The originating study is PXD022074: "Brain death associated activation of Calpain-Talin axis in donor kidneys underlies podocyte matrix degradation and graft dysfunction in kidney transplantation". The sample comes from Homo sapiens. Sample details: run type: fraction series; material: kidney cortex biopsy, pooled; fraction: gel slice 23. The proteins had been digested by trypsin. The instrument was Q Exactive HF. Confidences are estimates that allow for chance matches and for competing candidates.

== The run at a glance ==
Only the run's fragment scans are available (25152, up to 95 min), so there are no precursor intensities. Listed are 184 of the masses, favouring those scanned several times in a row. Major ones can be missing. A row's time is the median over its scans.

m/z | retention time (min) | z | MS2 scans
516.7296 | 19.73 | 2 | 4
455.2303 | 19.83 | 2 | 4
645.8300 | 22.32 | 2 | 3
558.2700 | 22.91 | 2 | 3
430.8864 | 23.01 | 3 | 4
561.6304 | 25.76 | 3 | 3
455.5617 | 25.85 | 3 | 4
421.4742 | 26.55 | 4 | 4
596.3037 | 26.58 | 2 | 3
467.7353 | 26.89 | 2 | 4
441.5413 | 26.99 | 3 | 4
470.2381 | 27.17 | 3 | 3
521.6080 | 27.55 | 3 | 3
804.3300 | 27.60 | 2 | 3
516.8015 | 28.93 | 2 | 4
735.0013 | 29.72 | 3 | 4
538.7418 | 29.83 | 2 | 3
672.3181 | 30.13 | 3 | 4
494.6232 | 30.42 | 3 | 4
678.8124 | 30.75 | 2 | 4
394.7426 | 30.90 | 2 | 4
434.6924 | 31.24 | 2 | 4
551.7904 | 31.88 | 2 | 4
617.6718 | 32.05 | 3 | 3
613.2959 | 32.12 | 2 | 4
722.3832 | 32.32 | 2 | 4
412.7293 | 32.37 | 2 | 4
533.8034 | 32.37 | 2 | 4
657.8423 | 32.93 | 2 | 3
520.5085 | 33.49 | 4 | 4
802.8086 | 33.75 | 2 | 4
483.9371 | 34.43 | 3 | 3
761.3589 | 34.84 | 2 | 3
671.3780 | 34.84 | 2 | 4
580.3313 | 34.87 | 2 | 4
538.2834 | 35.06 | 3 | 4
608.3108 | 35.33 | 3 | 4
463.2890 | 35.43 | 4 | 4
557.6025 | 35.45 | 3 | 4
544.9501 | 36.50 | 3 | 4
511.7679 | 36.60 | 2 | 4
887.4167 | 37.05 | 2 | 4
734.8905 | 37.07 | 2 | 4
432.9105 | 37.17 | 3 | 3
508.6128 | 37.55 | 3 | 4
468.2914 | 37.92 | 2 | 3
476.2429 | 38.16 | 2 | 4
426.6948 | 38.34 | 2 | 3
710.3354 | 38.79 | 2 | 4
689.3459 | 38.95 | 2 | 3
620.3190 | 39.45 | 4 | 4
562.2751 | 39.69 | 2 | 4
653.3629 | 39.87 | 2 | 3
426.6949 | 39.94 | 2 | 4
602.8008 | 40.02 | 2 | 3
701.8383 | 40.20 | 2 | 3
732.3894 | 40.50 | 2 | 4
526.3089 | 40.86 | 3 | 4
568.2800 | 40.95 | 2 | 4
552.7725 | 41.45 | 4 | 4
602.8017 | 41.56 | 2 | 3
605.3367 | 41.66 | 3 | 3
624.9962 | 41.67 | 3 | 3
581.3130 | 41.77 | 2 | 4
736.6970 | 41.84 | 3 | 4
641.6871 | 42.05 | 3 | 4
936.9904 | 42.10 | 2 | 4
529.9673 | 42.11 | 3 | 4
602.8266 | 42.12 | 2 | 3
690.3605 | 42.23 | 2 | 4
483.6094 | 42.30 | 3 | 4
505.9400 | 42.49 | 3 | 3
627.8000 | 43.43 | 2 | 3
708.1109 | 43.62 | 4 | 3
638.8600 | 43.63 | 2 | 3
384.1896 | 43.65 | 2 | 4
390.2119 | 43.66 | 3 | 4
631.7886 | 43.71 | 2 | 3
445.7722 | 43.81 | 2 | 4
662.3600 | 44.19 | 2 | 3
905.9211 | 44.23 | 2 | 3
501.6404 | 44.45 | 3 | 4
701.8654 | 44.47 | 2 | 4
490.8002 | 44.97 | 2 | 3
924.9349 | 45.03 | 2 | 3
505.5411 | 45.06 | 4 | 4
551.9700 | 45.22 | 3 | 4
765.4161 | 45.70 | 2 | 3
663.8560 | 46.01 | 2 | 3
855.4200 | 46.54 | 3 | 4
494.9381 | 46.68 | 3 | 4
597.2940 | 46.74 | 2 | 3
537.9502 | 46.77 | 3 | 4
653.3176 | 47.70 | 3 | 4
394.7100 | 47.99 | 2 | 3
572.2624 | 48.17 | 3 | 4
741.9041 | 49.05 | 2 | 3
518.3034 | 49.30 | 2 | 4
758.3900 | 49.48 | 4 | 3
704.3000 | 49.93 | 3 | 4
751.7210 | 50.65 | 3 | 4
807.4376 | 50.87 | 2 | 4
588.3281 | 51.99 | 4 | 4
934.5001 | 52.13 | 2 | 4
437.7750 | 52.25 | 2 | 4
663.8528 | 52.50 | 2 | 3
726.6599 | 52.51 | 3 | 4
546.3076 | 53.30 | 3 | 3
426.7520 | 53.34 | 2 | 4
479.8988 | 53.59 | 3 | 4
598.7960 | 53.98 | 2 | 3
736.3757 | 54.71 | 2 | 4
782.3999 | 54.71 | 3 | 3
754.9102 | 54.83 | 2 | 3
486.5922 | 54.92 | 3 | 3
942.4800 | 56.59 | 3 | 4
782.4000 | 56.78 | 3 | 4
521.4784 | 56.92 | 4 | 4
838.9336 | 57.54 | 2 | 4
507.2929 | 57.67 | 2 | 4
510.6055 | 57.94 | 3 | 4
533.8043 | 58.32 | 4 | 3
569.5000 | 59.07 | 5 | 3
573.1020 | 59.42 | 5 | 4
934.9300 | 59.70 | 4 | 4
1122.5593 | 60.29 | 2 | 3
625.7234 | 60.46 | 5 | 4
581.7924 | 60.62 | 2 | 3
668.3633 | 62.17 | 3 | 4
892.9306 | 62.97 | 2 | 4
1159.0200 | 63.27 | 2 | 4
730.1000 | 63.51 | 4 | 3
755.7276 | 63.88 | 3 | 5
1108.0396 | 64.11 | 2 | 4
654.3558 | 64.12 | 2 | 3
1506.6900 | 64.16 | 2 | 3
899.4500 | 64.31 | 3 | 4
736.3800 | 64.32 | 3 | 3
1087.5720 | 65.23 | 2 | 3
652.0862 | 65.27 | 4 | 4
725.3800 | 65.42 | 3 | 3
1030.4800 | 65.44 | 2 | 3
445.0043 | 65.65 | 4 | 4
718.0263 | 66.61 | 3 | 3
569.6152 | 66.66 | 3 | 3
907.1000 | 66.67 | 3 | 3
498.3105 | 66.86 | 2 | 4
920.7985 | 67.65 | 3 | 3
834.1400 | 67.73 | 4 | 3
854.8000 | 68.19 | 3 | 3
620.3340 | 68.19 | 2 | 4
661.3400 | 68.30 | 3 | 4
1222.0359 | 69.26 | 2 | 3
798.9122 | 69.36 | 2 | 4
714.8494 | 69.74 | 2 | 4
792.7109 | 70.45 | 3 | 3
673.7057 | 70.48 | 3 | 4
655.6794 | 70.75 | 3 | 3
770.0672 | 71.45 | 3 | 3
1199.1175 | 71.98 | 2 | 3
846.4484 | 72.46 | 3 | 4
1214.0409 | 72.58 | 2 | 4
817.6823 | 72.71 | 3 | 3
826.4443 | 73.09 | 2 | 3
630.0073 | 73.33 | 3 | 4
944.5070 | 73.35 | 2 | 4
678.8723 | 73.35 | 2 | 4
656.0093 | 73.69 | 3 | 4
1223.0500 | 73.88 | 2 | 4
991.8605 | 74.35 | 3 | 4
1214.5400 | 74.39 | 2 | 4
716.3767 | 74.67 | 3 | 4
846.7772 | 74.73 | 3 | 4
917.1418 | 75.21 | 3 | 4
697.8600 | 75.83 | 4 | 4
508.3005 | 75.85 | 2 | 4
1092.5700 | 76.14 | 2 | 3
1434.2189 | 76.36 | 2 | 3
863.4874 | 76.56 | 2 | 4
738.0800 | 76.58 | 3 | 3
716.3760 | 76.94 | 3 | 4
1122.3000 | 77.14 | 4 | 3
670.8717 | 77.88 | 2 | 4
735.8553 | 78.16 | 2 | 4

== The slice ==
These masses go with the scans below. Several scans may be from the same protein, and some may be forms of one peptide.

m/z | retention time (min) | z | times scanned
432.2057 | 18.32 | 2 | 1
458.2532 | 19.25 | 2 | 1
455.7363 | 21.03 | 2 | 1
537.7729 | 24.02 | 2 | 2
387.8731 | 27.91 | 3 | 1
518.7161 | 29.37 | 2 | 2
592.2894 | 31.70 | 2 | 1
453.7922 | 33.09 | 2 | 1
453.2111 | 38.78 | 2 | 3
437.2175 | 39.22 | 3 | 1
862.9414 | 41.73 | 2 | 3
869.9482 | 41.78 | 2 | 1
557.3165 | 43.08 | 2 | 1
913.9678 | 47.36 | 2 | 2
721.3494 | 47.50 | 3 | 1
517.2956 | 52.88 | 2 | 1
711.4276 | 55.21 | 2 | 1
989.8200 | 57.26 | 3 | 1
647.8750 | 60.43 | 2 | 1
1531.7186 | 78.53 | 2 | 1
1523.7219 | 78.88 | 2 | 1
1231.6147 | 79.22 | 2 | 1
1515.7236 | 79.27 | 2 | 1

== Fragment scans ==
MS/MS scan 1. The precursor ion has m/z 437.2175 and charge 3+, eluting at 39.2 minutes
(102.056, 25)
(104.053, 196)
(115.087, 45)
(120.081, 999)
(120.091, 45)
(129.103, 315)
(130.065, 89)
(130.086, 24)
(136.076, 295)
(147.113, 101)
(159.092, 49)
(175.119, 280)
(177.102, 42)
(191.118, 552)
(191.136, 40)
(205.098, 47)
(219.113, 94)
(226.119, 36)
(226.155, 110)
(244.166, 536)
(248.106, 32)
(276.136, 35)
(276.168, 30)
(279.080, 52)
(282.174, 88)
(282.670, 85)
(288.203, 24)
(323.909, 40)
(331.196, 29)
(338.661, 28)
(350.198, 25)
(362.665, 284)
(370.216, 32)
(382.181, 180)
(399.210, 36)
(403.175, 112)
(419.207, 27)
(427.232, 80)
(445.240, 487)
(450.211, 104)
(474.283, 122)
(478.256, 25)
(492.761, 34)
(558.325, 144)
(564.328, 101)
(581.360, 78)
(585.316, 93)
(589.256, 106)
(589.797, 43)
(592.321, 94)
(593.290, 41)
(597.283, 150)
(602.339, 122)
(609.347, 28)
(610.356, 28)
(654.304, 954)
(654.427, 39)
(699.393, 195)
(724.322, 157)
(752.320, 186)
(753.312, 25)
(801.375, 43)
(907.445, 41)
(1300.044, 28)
Marked peaks:
104.053,imm M
129.103,y1-H2O
130.086,y1-NH3
136.076,imm Y
147.113,y1
159.092,imm W
226.155,y2-H2O
244.166,y2
331.196,y3
403.175,b3
427.232,y5-H2O
445.240,y5
558.325,y6
589.256,b4
589.797,y10²⁺
724.322,a5
752.320,b5
Sequence: MDRWYLGGSPK (confident)
From: Isoform 2 of Sodium/potassium-transporting ATPase subunit gamma (FXYD2, P54710-2)

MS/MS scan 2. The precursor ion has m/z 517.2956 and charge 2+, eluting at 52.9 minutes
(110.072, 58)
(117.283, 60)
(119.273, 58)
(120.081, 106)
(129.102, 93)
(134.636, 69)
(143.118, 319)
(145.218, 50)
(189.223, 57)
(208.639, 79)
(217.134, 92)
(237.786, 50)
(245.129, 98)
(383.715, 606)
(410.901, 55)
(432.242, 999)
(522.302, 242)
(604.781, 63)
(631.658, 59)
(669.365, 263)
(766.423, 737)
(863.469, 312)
Marked peaks:
120.081,imm F
143.118,a2
217.134,internal PF-CO
245.129,internal PF
383.715,y6²⁺
432.242,y7²⁺
522.302,y4
669.365,y5
766.423,y6
863.469,y7
Sequence: AVPPFVFTR (confident)
From: Tumor suppressor candidate 2 (TUSC2, O75896)

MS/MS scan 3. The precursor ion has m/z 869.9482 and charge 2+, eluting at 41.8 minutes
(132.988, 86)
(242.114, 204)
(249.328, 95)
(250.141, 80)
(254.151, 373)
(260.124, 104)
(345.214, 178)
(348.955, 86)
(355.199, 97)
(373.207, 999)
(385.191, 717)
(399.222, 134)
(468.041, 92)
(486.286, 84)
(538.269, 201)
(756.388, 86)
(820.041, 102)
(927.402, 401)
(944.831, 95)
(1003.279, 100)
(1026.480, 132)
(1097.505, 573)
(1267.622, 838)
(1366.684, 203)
Marked peaks:
242.114,b3-H2O
260.124,b3
345.214,a4
355.199,b4-H2O
373.207,b4
538.269,y4
927.402,y7
1026.480,y8
1097.505,y9
1267.622,y11
1366.684,y12
Sequence: TTGLVGLAVC(pam)NTPHER (possible)
From: NADH dehydrogenase [ubiquinone] 1 alpha subcomplex subunit 5 (NDUFA5, Q16718), if the peptide is right

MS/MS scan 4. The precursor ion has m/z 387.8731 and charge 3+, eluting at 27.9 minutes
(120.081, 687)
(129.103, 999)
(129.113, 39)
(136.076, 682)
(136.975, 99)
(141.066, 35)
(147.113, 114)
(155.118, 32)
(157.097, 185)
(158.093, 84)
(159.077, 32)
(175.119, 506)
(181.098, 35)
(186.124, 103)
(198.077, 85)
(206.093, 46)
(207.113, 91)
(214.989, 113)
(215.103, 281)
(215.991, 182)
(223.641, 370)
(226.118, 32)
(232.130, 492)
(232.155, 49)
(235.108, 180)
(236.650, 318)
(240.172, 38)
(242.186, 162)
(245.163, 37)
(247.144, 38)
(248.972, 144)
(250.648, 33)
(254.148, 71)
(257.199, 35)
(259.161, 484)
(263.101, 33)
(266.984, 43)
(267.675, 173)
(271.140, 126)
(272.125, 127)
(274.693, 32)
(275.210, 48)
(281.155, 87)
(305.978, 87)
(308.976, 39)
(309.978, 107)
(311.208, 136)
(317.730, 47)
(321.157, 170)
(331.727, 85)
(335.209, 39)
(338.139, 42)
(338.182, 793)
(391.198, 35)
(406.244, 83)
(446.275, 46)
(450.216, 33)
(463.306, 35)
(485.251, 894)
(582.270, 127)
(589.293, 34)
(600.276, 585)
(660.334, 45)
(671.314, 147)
Marked peaks:
120.081,imm F
129.103,b2²⁺
129.113,imm R
136.076,imm Y
158.093,y1-NH3
175.119,y1
207.113,internal AY-CO
235.108,internal AY
240.172,b2-NH3
257.199,b2
263.101,internal DF
311.208,b3-NH3
321.157,y2-NH3
338.182,y2
485.251,y3
582.270,y4-H2O
600.276,y4
660.334,b6-NH3
671.314,y5
Sequence: KKAYADFYR (confident)
From: Cytochrome c oxidase subunit 6C (COX6C, P09669)

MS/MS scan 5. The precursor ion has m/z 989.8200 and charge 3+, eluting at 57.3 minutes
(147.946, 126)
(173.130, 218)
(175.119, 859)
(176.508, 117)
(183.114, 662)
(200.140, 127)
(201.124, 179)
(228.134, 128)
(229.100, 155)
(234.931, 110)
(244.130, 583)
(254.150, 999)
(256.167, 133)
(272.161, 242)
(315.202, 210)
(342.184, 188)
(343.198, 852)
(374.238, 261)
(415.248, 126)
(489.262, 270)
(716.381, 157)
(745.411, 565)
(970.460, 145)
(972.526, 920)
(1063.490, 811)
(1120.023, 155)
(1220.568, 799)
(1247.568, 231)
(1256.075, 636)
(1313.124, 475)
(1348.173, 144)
Marked peaks:
173.130,a2
183.114,b2-H2O
200.140,internal NI-CO
201.124,b2
228.134,internal NI
244.130,internal TAA
254.150,b3-H2O
256.167,internal AAI
272.161,b3
315.202,a4
343.198,b4
374.238,y3
489.262,y4
970.460,y17²⁺
1063.490,y18²⁺
1120.023,y19²⁺
1220.568,y21²⁺
1247.568,y22-NH3²⁺
1256.075,y22²⁺
1348.173,y24²⁺
Sequence: VTAAIASNIWAAYDRNGNQAFNEDNLK with an M+1 precursor (probable)
From: Ragulator complex protein LAMTOR2 (LAMTOR2, Q9Y2Q5)

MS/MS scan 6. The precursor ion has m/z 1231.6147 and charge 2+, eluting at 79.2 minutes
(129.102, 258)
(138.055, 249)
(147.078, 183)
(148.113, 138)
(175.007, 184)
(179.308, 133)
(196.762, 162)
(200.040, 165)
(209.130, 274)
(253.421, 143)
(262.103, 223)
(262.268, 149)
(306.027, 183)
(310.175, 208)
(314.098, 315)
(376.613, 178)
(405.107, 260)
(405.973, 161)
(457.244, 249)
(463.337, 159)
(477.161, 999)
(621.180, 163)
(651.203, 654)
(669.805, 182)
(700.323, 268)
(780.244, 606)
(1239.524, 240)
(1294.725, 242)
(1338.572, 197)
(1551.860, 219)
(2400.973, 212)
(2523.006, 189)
Marked peaks:
129.102,y1-H2O
310.175,y2
405.107,b3
457.244,y3
651.203,b5-H2O
669.805,b11²⁺
700.323,y5
780.244,b6-H2O
1239.524,b10
1294.725,y11
1338.572,b11
1551.860,y13
Sequence: (ac)-SDC(cam)YTELEKAVIVLVENFYK (probable)
From: Protein S100-A16 (S100A16, Q96FQ6)

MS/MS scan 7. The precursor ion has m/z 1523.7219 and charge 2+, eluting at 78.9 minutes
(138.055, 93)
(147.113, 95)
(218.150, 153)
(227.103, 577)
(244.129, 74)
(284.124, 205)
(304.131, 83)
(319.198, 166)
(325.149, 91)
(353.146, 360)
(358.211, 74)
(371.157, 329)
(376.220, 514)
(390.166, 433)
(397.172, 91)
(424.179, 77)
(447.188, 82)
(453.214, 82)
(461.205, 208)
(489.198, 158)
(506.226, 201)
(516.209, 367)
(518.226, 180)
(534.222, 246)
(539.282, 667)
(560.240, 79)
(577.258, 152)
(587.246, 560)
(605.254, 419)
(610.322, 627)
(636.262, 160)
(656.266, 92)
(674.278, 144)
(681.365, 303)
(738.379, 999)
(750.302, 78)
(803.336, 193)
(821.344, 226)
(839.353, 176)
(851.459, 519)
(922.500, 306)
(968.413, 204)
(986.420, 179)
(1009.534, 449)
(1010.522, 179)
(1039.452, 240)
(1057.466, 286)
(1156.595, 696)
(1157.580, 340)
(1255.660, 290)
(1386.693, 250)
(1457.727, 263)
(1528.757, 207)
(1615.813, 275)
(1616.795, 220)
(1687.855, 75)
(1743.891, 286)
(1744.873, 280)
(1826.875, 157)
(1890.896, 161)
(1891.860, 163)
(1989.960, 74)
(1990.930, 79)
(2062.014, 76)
Marked peaks:
147.113,y1
218.150,y2
227.103,internal PE
284.124,internal GPE
304.131,internal VM(ox)G
319.198,y3
353.146,b4-H2O
358.211,y4-H2O
371.157,b4
376.220,y4
390.166,internal PEY
447.188,internal GPEY
453.214,internal ASFF
461.205,internal PEYA
506.226,a5
516.209,b5-H2O
534.222,b5
539.282,y5
577.258,a6
587.246,b6-H2O
605.254,b6
610.322,y6
674.278,b7-H2O
681.365,y7
738.379,y8
821.344,b8-H2O
839.353,b8
851.459,y9
922.500,y10
968.413,b9-H2O
986.420,b9
1009.534,y11
1039.452,b10-H2O
1057.466,b10
1156.595,y12
1255.660,y13
1386.693,y14
1457.727,y15
1528.757,y16
1615.813,y17
1743.891,y19
1890.896,y20
1989.960,y21
Sequence: SGPEYASFFAVM(ox)GASAAMVFSALGAAYGTAK (confident)
From: V-type proton ATPase 16 kDa proteolipid subunit c (ATP6V0C, P27449)

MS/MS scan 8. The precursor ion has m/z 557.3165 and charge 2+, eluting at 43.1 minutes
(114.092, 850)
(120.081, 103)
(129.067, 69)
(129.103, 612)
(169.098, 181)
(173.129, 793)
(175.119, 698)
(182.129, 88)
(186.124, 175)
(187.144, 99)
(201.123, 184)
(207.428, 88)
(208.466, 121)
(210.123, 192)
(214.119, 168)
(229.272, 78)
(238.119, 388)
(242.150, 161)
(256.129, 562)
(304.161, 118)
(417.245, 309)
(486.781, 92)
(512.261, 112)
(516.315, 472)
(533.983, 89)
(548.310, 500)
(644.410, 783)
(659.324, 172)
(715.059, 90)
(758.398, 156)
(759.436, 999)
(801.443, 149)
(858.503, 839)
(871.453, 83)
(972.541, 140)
Marked peaks: none
Sequence: unknown

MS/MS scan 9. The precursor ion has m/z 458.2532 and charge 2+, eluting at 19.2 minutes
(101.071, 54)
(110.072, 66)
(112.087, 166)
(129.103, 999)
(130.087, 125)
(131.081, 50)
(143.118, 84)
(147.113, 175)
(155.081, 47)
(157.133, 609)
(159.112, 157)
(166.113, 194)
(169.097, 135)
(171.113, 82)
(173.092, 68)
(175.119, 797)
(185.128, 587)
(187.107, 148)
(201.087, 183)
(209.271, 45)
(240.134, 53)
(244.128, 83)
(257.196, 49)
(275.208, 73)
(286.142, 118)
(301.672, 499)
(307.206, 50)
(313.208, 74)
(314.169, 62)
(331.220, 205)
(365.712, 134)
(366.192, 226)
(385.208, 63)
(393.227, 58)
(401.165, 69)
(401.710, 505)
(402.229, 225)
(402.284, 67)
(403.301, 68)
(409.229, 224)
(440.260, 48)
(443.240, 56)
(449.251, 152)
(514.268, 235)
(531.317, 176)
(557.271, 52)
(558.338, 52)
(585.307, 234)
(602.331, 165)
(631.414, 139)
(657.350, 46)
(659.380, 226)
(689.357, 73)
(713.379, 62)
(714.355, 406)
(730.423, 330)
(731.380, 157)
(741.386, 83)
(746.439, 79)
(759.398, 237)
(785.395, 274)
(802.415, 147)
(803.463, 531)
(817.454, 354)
Marked peaks:
112.087,imm R-NH3
157.133,a2
173.092,internal AE-CO
175.119,y1
185.128,b2
201.087,internal AE
301.672,y5²⁺
313.208,y2-H2O
314.169,b3
331.220,y2
366.192,y6²⁺
385.208,b4
401.165,internal EAAE
401.710,y7²⁺
443.240,y3-NH3
449.251,p-H2O²⁺
514.268,y4-NH3
585.307,y5-NH3
602.331,y5
713.379,y6-H2O
714.355,y6-NH3
731.380,y6
741.386,b7
785.395,y7-NH3
802.415,y7
Sequence: LAEAAERR (confident)
From: Small VCP/p97-interacting protein (SVIP, Q8NHG7)
Likely co-fragmented peptide: IGDLDKKK (2+), giving y1 147.113, b2 171.113, y2 275.208, b3 286.142, y3 403.301, y5 631.414, y6 746.439, y7 803.463

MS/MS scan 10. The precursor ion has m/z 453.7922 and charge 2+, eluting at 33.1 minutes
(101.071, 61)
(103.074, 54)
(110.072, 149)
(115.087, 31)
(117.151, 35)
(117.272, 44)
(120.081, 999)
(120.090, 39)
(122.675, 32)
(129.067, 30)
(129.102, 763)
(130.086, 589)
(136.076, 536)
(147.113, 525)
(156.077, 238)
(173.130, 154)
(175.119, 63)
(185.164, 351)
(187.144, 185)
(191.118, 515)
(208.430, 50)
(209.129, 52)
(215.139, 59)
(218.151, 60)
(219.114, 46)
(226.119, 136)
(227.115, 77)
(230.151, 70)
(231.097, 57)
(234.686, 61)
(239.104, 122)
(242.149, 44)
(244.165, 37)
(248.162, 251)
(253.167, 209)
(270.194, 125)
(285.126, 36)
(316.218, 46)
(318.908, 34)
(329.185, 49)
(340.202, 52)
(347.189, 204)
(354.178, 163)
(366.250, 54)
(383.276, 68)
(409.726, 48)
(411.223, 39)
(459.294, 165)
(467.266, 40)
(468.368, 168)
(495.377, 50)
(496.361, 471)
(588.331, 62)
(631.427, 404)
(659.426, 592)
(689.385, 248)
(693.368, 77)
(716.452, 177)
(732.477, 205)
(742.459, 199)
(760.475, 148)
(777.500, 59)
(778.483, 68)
Marked peaks:
129.102,y1-H2O
130.086,y1-NH3
136.076,imm Y
147.113,y1
230.151,y2-H2O
248.162,y2
253.167,b2-NH3
270.194,b2
366.250,b3-NH3
383.276,b3
411.223,y3
468.368,a4
496.361,b4
631.427,a5
659.426,b5
732.477,a6
742.459,b6-H2O
760.475,b6
Sequence: LRILYTK (probable)
From: NADH dehydrogenase [ubiquinone] 1 alpha subcomplex subunit 5 (NDUFA5, Q16718)

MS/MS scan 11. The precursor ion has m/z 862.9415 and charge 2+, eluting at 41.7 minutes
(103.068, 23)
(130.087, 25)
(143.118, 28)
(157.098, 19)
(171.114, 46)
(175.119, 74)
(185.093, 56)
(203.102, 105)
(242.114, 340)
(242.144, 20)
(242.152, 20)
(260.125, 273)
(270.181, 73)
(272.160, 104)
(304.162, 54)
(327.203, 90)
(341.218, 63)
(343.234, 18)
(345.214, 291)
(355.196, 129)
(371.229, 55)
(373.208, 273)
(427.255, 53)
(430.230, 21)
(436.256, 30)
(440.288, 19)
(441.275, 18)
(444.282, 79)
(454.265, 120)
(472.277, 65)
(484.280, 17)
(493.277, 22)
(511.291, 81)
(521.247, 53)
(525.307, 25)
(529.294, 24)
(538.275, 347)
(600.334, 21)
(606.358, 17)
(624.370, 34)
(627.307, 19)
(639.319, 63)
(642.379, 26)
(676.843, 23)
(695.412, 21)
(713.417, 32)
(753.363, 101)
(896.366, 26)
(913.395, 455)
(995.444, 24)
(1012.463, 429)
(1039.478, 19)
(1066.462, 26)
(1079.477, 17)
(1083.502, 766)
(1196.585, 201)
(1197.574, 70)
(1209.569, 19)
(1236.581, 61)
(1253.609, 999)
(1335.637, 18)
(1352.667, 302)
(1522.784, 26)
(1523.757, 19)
Marked peaks:
143.118,internal GL-CO
157.098,internal VG
171.114,internal GL
175.119,y1
185.093,b2-H2O
203.102,b2
242.114,b3-H2O
242.152,internal GLA
260.125,b3
270.181,internal GLV
272.160,internal TGL
304.162,y2
327.203,internal GLVG
341.218,internal VGLA
345.214,a4
355.196,b4-H2O
371.229,internal TGLV
373.208,b4
444.282,a5
454.265,b5-H2O
472.277,b5
511.291,b6-H2O
521.247,y4-NH3
529.294,b6
538.275,y4
624.370,b7-H2O
627.307,y11²⁺
639.319,y5
642.379,b7
676.843,y12²⁺
695.412,b8-H2O
713.417,b8
753.363,y6
896.366,y7-NH3
913.395,y7
995.444,y8-NH3
1012.463,y8
1066.462,y9-NH3
1083.502,y9
1196.585,y10
1236.581,y11-NH3
1253.609,y11
1335.637,y12-NH3
1352.667,y12
1522.784,y14
Sequence: TTGLVGLAVC(cam)NTPHER (confident)
From: NADH dehydrogenase [ubiquinone] 1 alpha subcomplex subunit 5 (NDUFA5, Q16718)

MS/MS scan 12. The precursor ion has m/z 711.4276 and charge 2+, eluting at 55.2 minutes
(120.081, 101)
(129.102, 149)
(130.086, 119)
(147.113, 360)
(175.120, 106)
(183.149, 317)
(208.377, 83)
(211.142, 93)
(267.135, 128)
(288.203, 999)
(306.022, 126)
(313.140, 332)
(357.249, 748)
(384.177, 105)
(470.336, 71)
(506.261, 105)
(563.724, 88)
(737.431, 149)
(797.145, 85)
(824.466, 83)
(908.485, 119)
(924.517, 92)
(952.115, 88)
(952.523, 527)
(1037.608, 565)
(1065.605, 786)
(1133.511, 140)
Marked peaks:
129.102,y1-H2O
130.086,y1-NH3
147.113,y1
357.249,y3
470.336,y4
737.431,b6
824.466,b7
952.523,b8
1037.608,a9
1065.605,b9
Sequence: (+26)-RAQEILSQLPIK (unlikely)
From: Glutaredoxin-1 (GLRX, P35754), if the peptide is right

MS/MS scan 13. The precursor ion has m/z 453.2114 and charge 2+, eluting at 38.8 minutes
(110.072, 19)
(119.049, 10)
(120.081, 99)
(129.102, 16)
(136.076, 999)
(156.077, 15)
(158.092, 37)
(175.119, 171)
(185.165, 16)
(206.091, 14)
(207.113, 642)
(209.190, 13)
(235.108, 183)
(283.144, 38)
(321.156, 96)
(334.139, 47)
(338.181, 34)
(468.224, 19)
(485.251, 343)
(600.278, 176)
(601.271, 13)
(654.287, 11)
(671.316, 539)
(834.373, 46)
Against scan 4, the neutral mass is about 256.19 Da lighter. The peaks in common include scan 4's y1, y2, y3, y4 and y5.
Marked peaks:
120.081,imm F
136.076,imm Y
158.092,y1-NH3
175.119,y1
207.113,a2
235.108,b2
321.156,y2-NH3
334.139,internal ADF
338.181,y2
468.224,y3-NH3
485.251,y3
600.278,y4
654.287,y5-NH3
671.316,y5
834.373,y6
Sequence: AYADFYR (confident)
From: Cytochrome c oxidase subunit 6C (COX6C, P09669)

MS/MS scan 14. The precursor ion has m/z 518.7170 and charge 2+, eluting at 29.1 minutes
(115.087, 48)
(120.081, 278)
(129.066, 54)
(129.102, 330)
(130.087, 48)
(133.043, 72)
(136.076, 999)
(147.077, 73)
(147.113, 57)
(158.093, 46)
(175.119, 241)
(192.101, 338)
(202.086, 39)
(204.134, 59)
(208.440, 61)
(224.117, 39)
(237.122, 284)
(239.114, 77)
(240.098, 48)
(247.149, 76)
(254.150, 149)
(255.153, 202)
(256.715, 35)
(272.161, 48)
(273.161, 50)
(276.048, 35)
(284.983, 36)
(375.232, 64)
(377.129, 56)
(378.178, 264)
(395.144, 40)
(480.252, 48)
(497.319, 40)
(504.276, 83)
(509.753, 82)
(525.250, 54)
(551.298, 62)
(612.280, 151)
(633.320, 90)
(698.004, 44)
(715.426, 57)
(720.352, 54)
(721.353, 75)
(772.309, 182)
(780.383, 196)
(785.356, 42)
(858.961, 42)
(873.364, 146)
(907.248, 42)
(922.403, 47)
Marked peaks:
120.081,imm F
129.102,y1-H2O
130.087,y1-NH3
133.043,imm C(cam)
136.076,imm Y
147.113,y1
204.134,y2
237.122,a2
378.178,y3
525.250,y4
612.280,y5
772.309,y6
873.364,y7
Sequence: YTC(cam)SFC(pam)GK (probable)
From: Large ribosomal subunit protein eL43 (RPL37A, P61513) (or a close relative)

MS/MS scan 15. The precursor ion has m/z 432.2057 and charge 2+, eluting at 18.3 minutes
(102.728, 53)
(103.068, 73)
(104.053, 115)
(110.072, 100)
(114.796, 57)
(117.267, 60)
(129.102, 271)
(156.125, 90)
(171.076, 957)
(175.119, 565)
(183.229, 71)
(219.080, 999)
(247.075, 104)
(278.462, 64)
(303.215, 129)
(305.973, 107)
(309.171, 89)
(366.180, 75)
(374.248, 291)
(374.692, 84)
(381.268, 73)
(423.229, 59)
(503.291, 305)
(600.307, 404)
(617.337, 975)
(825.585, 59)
Marked peaks:
104.053,imm M
175.119,y1
219.080,a2
247.075,b2
303.215,y2
309.171,y5²⁺
366.180,y6-NH3²⁺
374.248,y3
374.692,y6²⁺
503.291,y4
600.307,y5-NH3
617.337,y5
Sequence: DMNEAKR (confident)
From: NADH dehydrogenase [ubiquinone] 1 alpha subcomplex subunit 6 (NDUFA6, P56556)

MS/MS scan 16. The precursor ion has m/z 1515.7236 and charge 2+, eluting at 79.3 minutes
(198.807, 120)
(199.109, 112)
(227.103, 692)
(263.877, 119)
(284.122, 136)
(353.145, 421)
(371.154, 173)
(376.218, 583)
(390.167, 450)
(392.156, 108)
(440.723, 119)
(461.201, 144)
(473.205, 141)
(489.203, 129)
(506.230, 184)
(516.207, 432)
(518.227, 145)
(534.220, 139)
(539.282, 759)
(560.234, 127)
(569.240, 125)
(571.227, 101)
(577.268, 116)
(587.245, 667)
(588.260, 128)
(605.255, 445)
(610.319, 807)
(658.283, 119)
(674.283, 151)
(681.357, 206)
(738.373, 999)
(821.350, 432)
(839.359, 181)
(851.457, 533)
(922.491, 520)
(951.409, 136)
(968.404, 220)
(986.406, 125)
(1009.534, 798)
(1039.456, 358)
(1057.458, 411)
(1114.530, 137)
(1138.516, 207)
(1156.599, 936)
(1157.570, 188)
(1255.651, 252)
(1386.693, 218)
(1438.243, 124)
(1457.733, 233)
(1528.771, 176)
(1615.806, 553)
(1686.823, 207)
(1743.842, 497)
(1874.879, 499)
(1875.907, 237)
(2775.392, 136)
Relative to scan 7, this peptide measures about 16.00 Da lighter. Shared peaks include scan 7's y10, y11, y12, y13, y14, y15, y16 and y17.
Marked peaks:
199.109,internal PE-CO
227.103,internal PE
284.122,internal GPE
353.145,b4-H2O
371.154,b4
376.218,y4
390.167,internal PEY
461.201,internal PEYA
516.207,b5-H2O
534.220,b5
539.282,y5
587.245,b6-H2O
605.255,b6
610.319,y6
674.283,b7-H2O
681.357,y7
738.373,y8
821.350,b8-H2O
839.359,b8
851.457,y9
922.491,y10
968.404,b9-H2O
986.406,b9
1009.534,y11
1039.456,b10-H2O
1057.458,b10
1138.516,b11-H2O
1156.599,y12
1255.651,y13
1386.693,y14
1457.733,y15
1528.771,y16
1615.806,y17
1686.823,y18
1743.842,y19
1874.879,b19
Sequence: SGPEYASFFAVMGASAAMVFSALGAAYGTAK (confident)
From: V-type proton ATPase 16 kDa proteolipid subunit c (ATP6V0C, P27449)

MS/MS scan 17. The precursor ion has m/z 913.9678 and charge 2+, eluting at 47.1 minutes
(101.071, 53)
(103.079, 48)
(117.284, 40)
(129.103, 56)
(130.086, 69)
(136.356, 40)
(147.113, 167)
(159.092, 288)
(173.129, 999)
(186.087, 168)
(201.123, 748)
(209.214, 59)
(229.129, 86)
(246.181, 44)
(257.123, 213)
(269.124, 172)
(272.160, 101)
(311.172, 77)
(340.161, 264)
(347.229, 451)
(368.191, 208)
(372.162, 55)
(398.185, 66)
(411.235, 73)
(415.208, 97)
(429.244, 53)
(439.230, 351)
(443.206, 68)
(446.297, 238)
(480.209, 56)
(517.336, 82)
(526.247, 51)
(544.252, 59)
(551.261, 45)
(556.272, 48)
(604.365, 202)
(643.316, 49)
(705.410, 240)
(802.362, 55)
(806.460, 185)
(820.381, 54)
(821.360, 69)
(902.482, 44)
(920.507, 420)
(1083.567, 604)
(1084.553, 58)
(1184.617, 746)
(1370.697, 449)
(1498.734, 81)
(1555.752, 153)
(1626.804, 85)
Marked peaks:
129.103,y1-H2O
130.086,y1-NH3
147.113,y1
159.092,imm W
173.129,a2
186.087,internal AGG
201.123,b2
246.181,y2
257.123,internal AGGA
272.160,b3
311.172,b4-H2O
347.229,y3
368.191,b5-H2O
439.230,b6-H2O
446.297,y4
480.209,internal TYNT
517.336,y5
604.365,y6
643.316,b7
705.410,y7
806.460,y8
902.482,y9-H2O
920.507,y9
1083.567,y10
1184.617,y11
1370.697,y12
1498.734,y14
1555.752,y15
1626.804,y16
Sequence: TVAGGAWTYNTTSAVTVK (confident)
From: Large ribosomal subunit protein eL43 (RPL37A, P61513)

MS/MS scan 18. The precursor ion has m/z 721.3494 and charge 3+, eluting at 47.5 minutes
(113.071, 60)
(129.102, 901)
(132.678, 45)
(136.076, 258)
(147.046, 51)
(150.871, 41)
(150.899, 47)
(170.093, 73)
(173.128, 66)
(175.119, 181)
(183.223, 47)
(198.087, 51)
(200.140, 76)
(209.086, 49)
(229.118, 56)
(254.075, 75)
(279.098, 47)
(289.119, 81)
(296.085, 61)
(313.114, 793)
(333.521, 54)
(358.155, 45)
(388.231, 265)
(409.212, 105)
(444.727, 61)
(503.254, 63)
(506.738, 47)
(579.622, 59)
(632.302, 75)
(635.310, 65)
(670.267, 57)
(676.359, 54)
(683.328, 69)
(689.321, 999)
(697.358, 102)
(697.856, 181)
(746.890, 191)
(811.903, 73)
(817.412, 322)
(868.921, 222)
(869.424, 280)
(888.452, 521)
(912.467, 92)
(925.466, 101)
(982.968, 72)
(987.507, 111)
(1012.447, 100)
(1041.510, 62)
Marked peaks:
113.071,a1
136.076,imm Y
170.093,a2
175.119,y1
198.087,b2
200.140,internal AK
229.118,internal DL
279.098,internal DY
296.085,b3-NH3
313.114,b3
388.231,y3
409.212,y7²⁺
444.727,y8²⁺
503.254,y4
506.738,b9²⁺
632.302,y5
670.267,b6
689.321,y6
697.358,y12²⁺
746.890,y13²⁺
817.412,y7
868.921,y15²⁺
869.424,y15²⁺ iso1
888.452,y8
925.466,y16²⁺
982.968,y17²⁺
987.507,y9
1012.447,b9
Sequence: (+26)-NGDLDEVKDYVAKGEDVNR (probable)
From: Myotrophin (MTPN, P58546)

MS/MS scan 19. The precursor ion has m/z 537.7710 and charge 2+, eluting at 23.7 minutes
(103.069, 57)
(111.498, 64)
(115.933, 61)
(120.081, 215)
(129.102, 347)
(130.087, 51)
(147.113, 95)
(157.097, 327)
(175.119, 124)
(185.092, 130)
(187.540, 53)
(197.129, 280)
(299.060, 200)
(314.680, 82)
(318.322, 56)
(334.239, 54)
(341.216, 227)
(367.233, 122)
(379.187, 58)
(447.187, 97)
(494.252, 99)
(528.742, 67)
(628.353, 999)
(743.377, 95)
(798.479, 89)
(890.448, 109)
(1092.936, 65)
Marked peaks:
120.081,imm F
157.097,a2
175.119,y1
185.092,b2
314.680,y5²⁺
447.187,b4
494.252,y8²⁺
628.353,y5
743.377,y6
890.448,y7
Sequence: SPFDPNNKR (confident)
From: Sarcosine dehydrogenase, mitochondrial (SARDH, Q9UL12)

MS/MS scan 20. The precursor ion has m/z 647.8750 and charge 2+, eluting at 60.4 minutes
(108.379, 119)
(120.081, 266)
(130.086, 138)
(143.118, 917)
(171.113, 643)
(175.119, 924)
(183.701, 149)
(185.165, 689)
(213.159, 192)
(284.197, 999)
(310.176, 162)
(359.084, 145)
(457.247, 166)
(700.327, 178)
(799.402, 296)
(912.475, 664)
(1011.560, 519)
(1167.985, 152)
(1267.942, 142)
Relative to scan 6, the neutral mass is about 1167.48 Da lighter. Shared peaks include scan 6's y2, y3 and y5.
Marked peaks:
120.081,imm F
130.086,y1-NH3
143.118,a2
171.113,b2
185.165,internal VI-CO
213.159,internal VI
284.197,b3
310.176,y2
457.247,y3
700.327,y5
799.402,y6
912.475,y7
1011.560,y8
Sequence: AVIVLVENFYK (confident)
From: Protein S100-A16 (S100A16, Q96FQ6)

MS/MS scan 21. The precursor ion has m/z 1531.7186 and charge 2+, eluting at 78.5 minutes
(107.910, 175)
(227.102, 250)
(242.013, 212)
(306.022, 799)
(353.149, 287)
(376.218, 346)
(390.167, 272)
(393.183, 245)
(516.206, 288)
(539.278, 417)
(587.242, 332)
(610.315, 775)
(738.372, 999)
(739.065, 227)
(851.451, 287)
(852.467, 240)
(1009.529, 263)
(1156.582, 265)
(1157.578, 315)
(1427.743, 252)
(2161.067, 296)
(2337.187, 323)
Compared with scan 7, this peptide measures about 15.99 Da heavier. Recurring here: that scan's y4, y5, y6, y8, y9, y11 and y12.
Marked peaks:
227.102,internal PE
353.149,b4-H2O
376.218,y4
516.206,b5-H2O
539.278,y5
587.242,b6-H2O
610.315,y6
738.372,y8
851.451,y9
1009.529,y11
1156.582,y12
1157.578,y12 iso1
Sequence: SGPEYASFFAVM(ox)GASAAM(ox)VFSALGAAYGTAK (possible)
From: V-type proton ATPase 16 kDa proteolipid subunit c (ATP6V0C, P27449), if the peptide is right

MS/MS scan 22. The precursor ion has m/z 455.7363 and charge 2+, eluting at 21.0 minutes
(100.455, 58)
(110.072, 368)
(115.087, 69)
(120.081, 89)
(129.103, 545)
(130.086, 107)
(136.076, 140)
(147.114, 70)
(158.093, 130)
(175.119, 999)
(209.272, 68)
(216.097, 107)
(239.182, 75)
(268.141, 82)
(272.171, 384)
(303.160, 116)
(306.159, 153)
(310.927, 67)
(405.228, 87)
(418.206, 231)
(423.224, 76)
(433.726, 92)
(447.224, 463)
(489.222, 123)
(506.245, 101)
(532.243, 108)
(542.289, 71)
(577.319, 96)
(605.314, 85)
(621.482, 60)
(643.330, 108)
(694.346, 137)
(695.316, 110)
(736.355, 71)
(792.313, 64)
Marked peaks:
110.072,imm H
158.093,y1-NH3
175.119,y1
268.141,b2
303.160,b5²⁺
306.159,y2
405.228,y3
447.224,p-NH3²⁺
489.222,b4-NH3
506.245,b4
542.289,y4
577.319,a5
605.314,b5
643.330,y5
736.355,b6
Sequence: (pyro)-QRTHVMR (confident)
From: NADH dehydrogenase [ubiquinone] 1 alpha subcomplex subunit 6 (NDUFA6, P56556)

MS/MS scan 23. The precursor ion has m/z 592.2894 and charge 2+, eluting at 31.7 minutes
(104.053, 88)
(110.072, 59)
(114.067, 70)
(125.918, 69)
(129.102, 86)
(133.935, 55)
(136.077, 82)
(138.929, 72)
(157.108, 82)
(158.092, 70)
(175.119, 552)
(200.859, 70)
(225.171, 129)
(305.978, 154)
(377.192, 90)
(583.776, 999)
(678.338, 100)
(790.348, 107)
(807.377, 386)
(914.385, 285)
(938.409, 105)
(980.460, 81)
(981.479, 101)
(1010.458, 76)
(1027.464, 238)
Marked peaks:
104.053,imm M
136.077,imm Y
157.108,y1-H2O
158.092,y1-NH3
175.119,y1
377.192,y3
583.776,p-NH3²⁺
678.338,b5
790.348,b6-NH3
807.377,b6
914.385,y7
938.409,b7
1010.458,y8-NH3
1027.464,y8
Sequence: RIYNMEMAR (confident)
From: Small ribosomal subunit protein bS21m (MRPS21, P82921)

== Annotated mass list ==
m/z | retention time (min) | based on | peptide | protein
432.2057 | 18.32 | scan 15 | DMNEAKR | NDUFA6
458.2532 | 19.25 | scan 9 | LAEAAERR | SVIP
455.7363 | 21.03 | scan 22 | (pyro)-QRTHVMR | NDUFA6
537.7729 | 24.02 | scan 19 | SPFDPNNKR | SARDH
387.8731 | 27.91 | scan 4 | KKAYADFYR | COX6C
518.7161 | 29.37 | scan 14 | YTC(cam)SFC(pam)GK | RPL37A (or a close relative)
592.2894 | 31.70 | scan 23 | RIYNMEMAR | MRPS21
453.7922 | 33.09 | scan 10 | LRILYTK | NDUFA5
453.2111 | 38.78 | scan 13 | AYADFYR | COX6C
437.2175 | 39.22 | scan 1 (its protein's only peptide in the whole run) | MDRWYLGGSPK | FXYD2 (rests on one peptide)
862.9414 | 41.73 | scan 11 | TTGLVGLAVC(cam)NTPHER | NDUFA5
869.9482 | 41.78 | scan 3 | TTGLVGLAVC(pam)NTPHER (only a guess) | NDUFA5, if the peptide is right
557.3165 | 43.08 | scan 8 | unlabelled | -
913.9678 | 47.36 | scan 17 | TVAGGAWTYNTTSAVTVK | RPL37A
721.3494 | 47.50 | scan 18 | (+26)-NGDLDEVKDYVAKGEDVNR | MTPN
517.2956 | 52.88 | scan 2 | AVPPFVFTR | TUSC2
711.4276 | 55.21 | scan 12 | (+26)-RAQEILSQLPIK (only a guess) | GLRX, if the peptide is right
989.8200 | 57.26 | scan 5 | VTAAIASNIWAAYDRNGNQAFNEDNLK with an M+1 precursor | LAMTOR2
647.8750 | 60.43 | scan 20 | AVIVLVENFYK | S100A16
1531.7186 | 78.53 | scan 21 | SGPEYASFFAVM(ox)GASAAM(ox)VFSALGAAYGTAK (uncertain) | ATP6V0C, if the peptide is right
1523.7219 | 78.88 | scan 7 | SGPEYASFFAVM(ox)GASAAMVFSALGAAYGTAK | ATP6V0C
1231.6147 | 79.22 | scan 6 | (ac)-SDC(cam)YTELEKAVIVLVENFYK | S100A16
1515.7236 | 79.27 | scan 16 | SGPEYASFFAVMGASAAMVFSALGAAYGTAK | ATP6V0C

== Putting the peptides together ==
- Scans 4 and 13: 2 peptides of Cytochrome c oxidase subunit 6C (COX6C, P09669). These scans cover residues 46-54 of its 75 residues.
- Scans 6 and 20: 2 peptides of Protein S100-A16 (S100A16, Q96FQ6). These scans cover residues 2-21 of its 103 residues.
- Scans 10 and 11: 2 peptides of NADH dehydrogenase [ubiquinone] 1 alpha subcomplex subunit 5 (NDUFA5, Q16718). These scans cover residues 8-30 of its 116 residues. Scan 3 may belong here too.
- Scans 14 and 17: 2 peptides of Large ribosomal subunit protein eL43 (RPL37A, P61513). These scans cover residues 37-44 and 63-80 of its 92 residues. 1 of the peptides could also come from a close relative.
- Scans 15 and 22: 2 peptides of NADH dehydrogenase [ubiquinone] 1 alpha subcomplex subunit 6 (NDUFA6, P56556). These scans cover residues 24-30 and 99-105 of its 128 residues.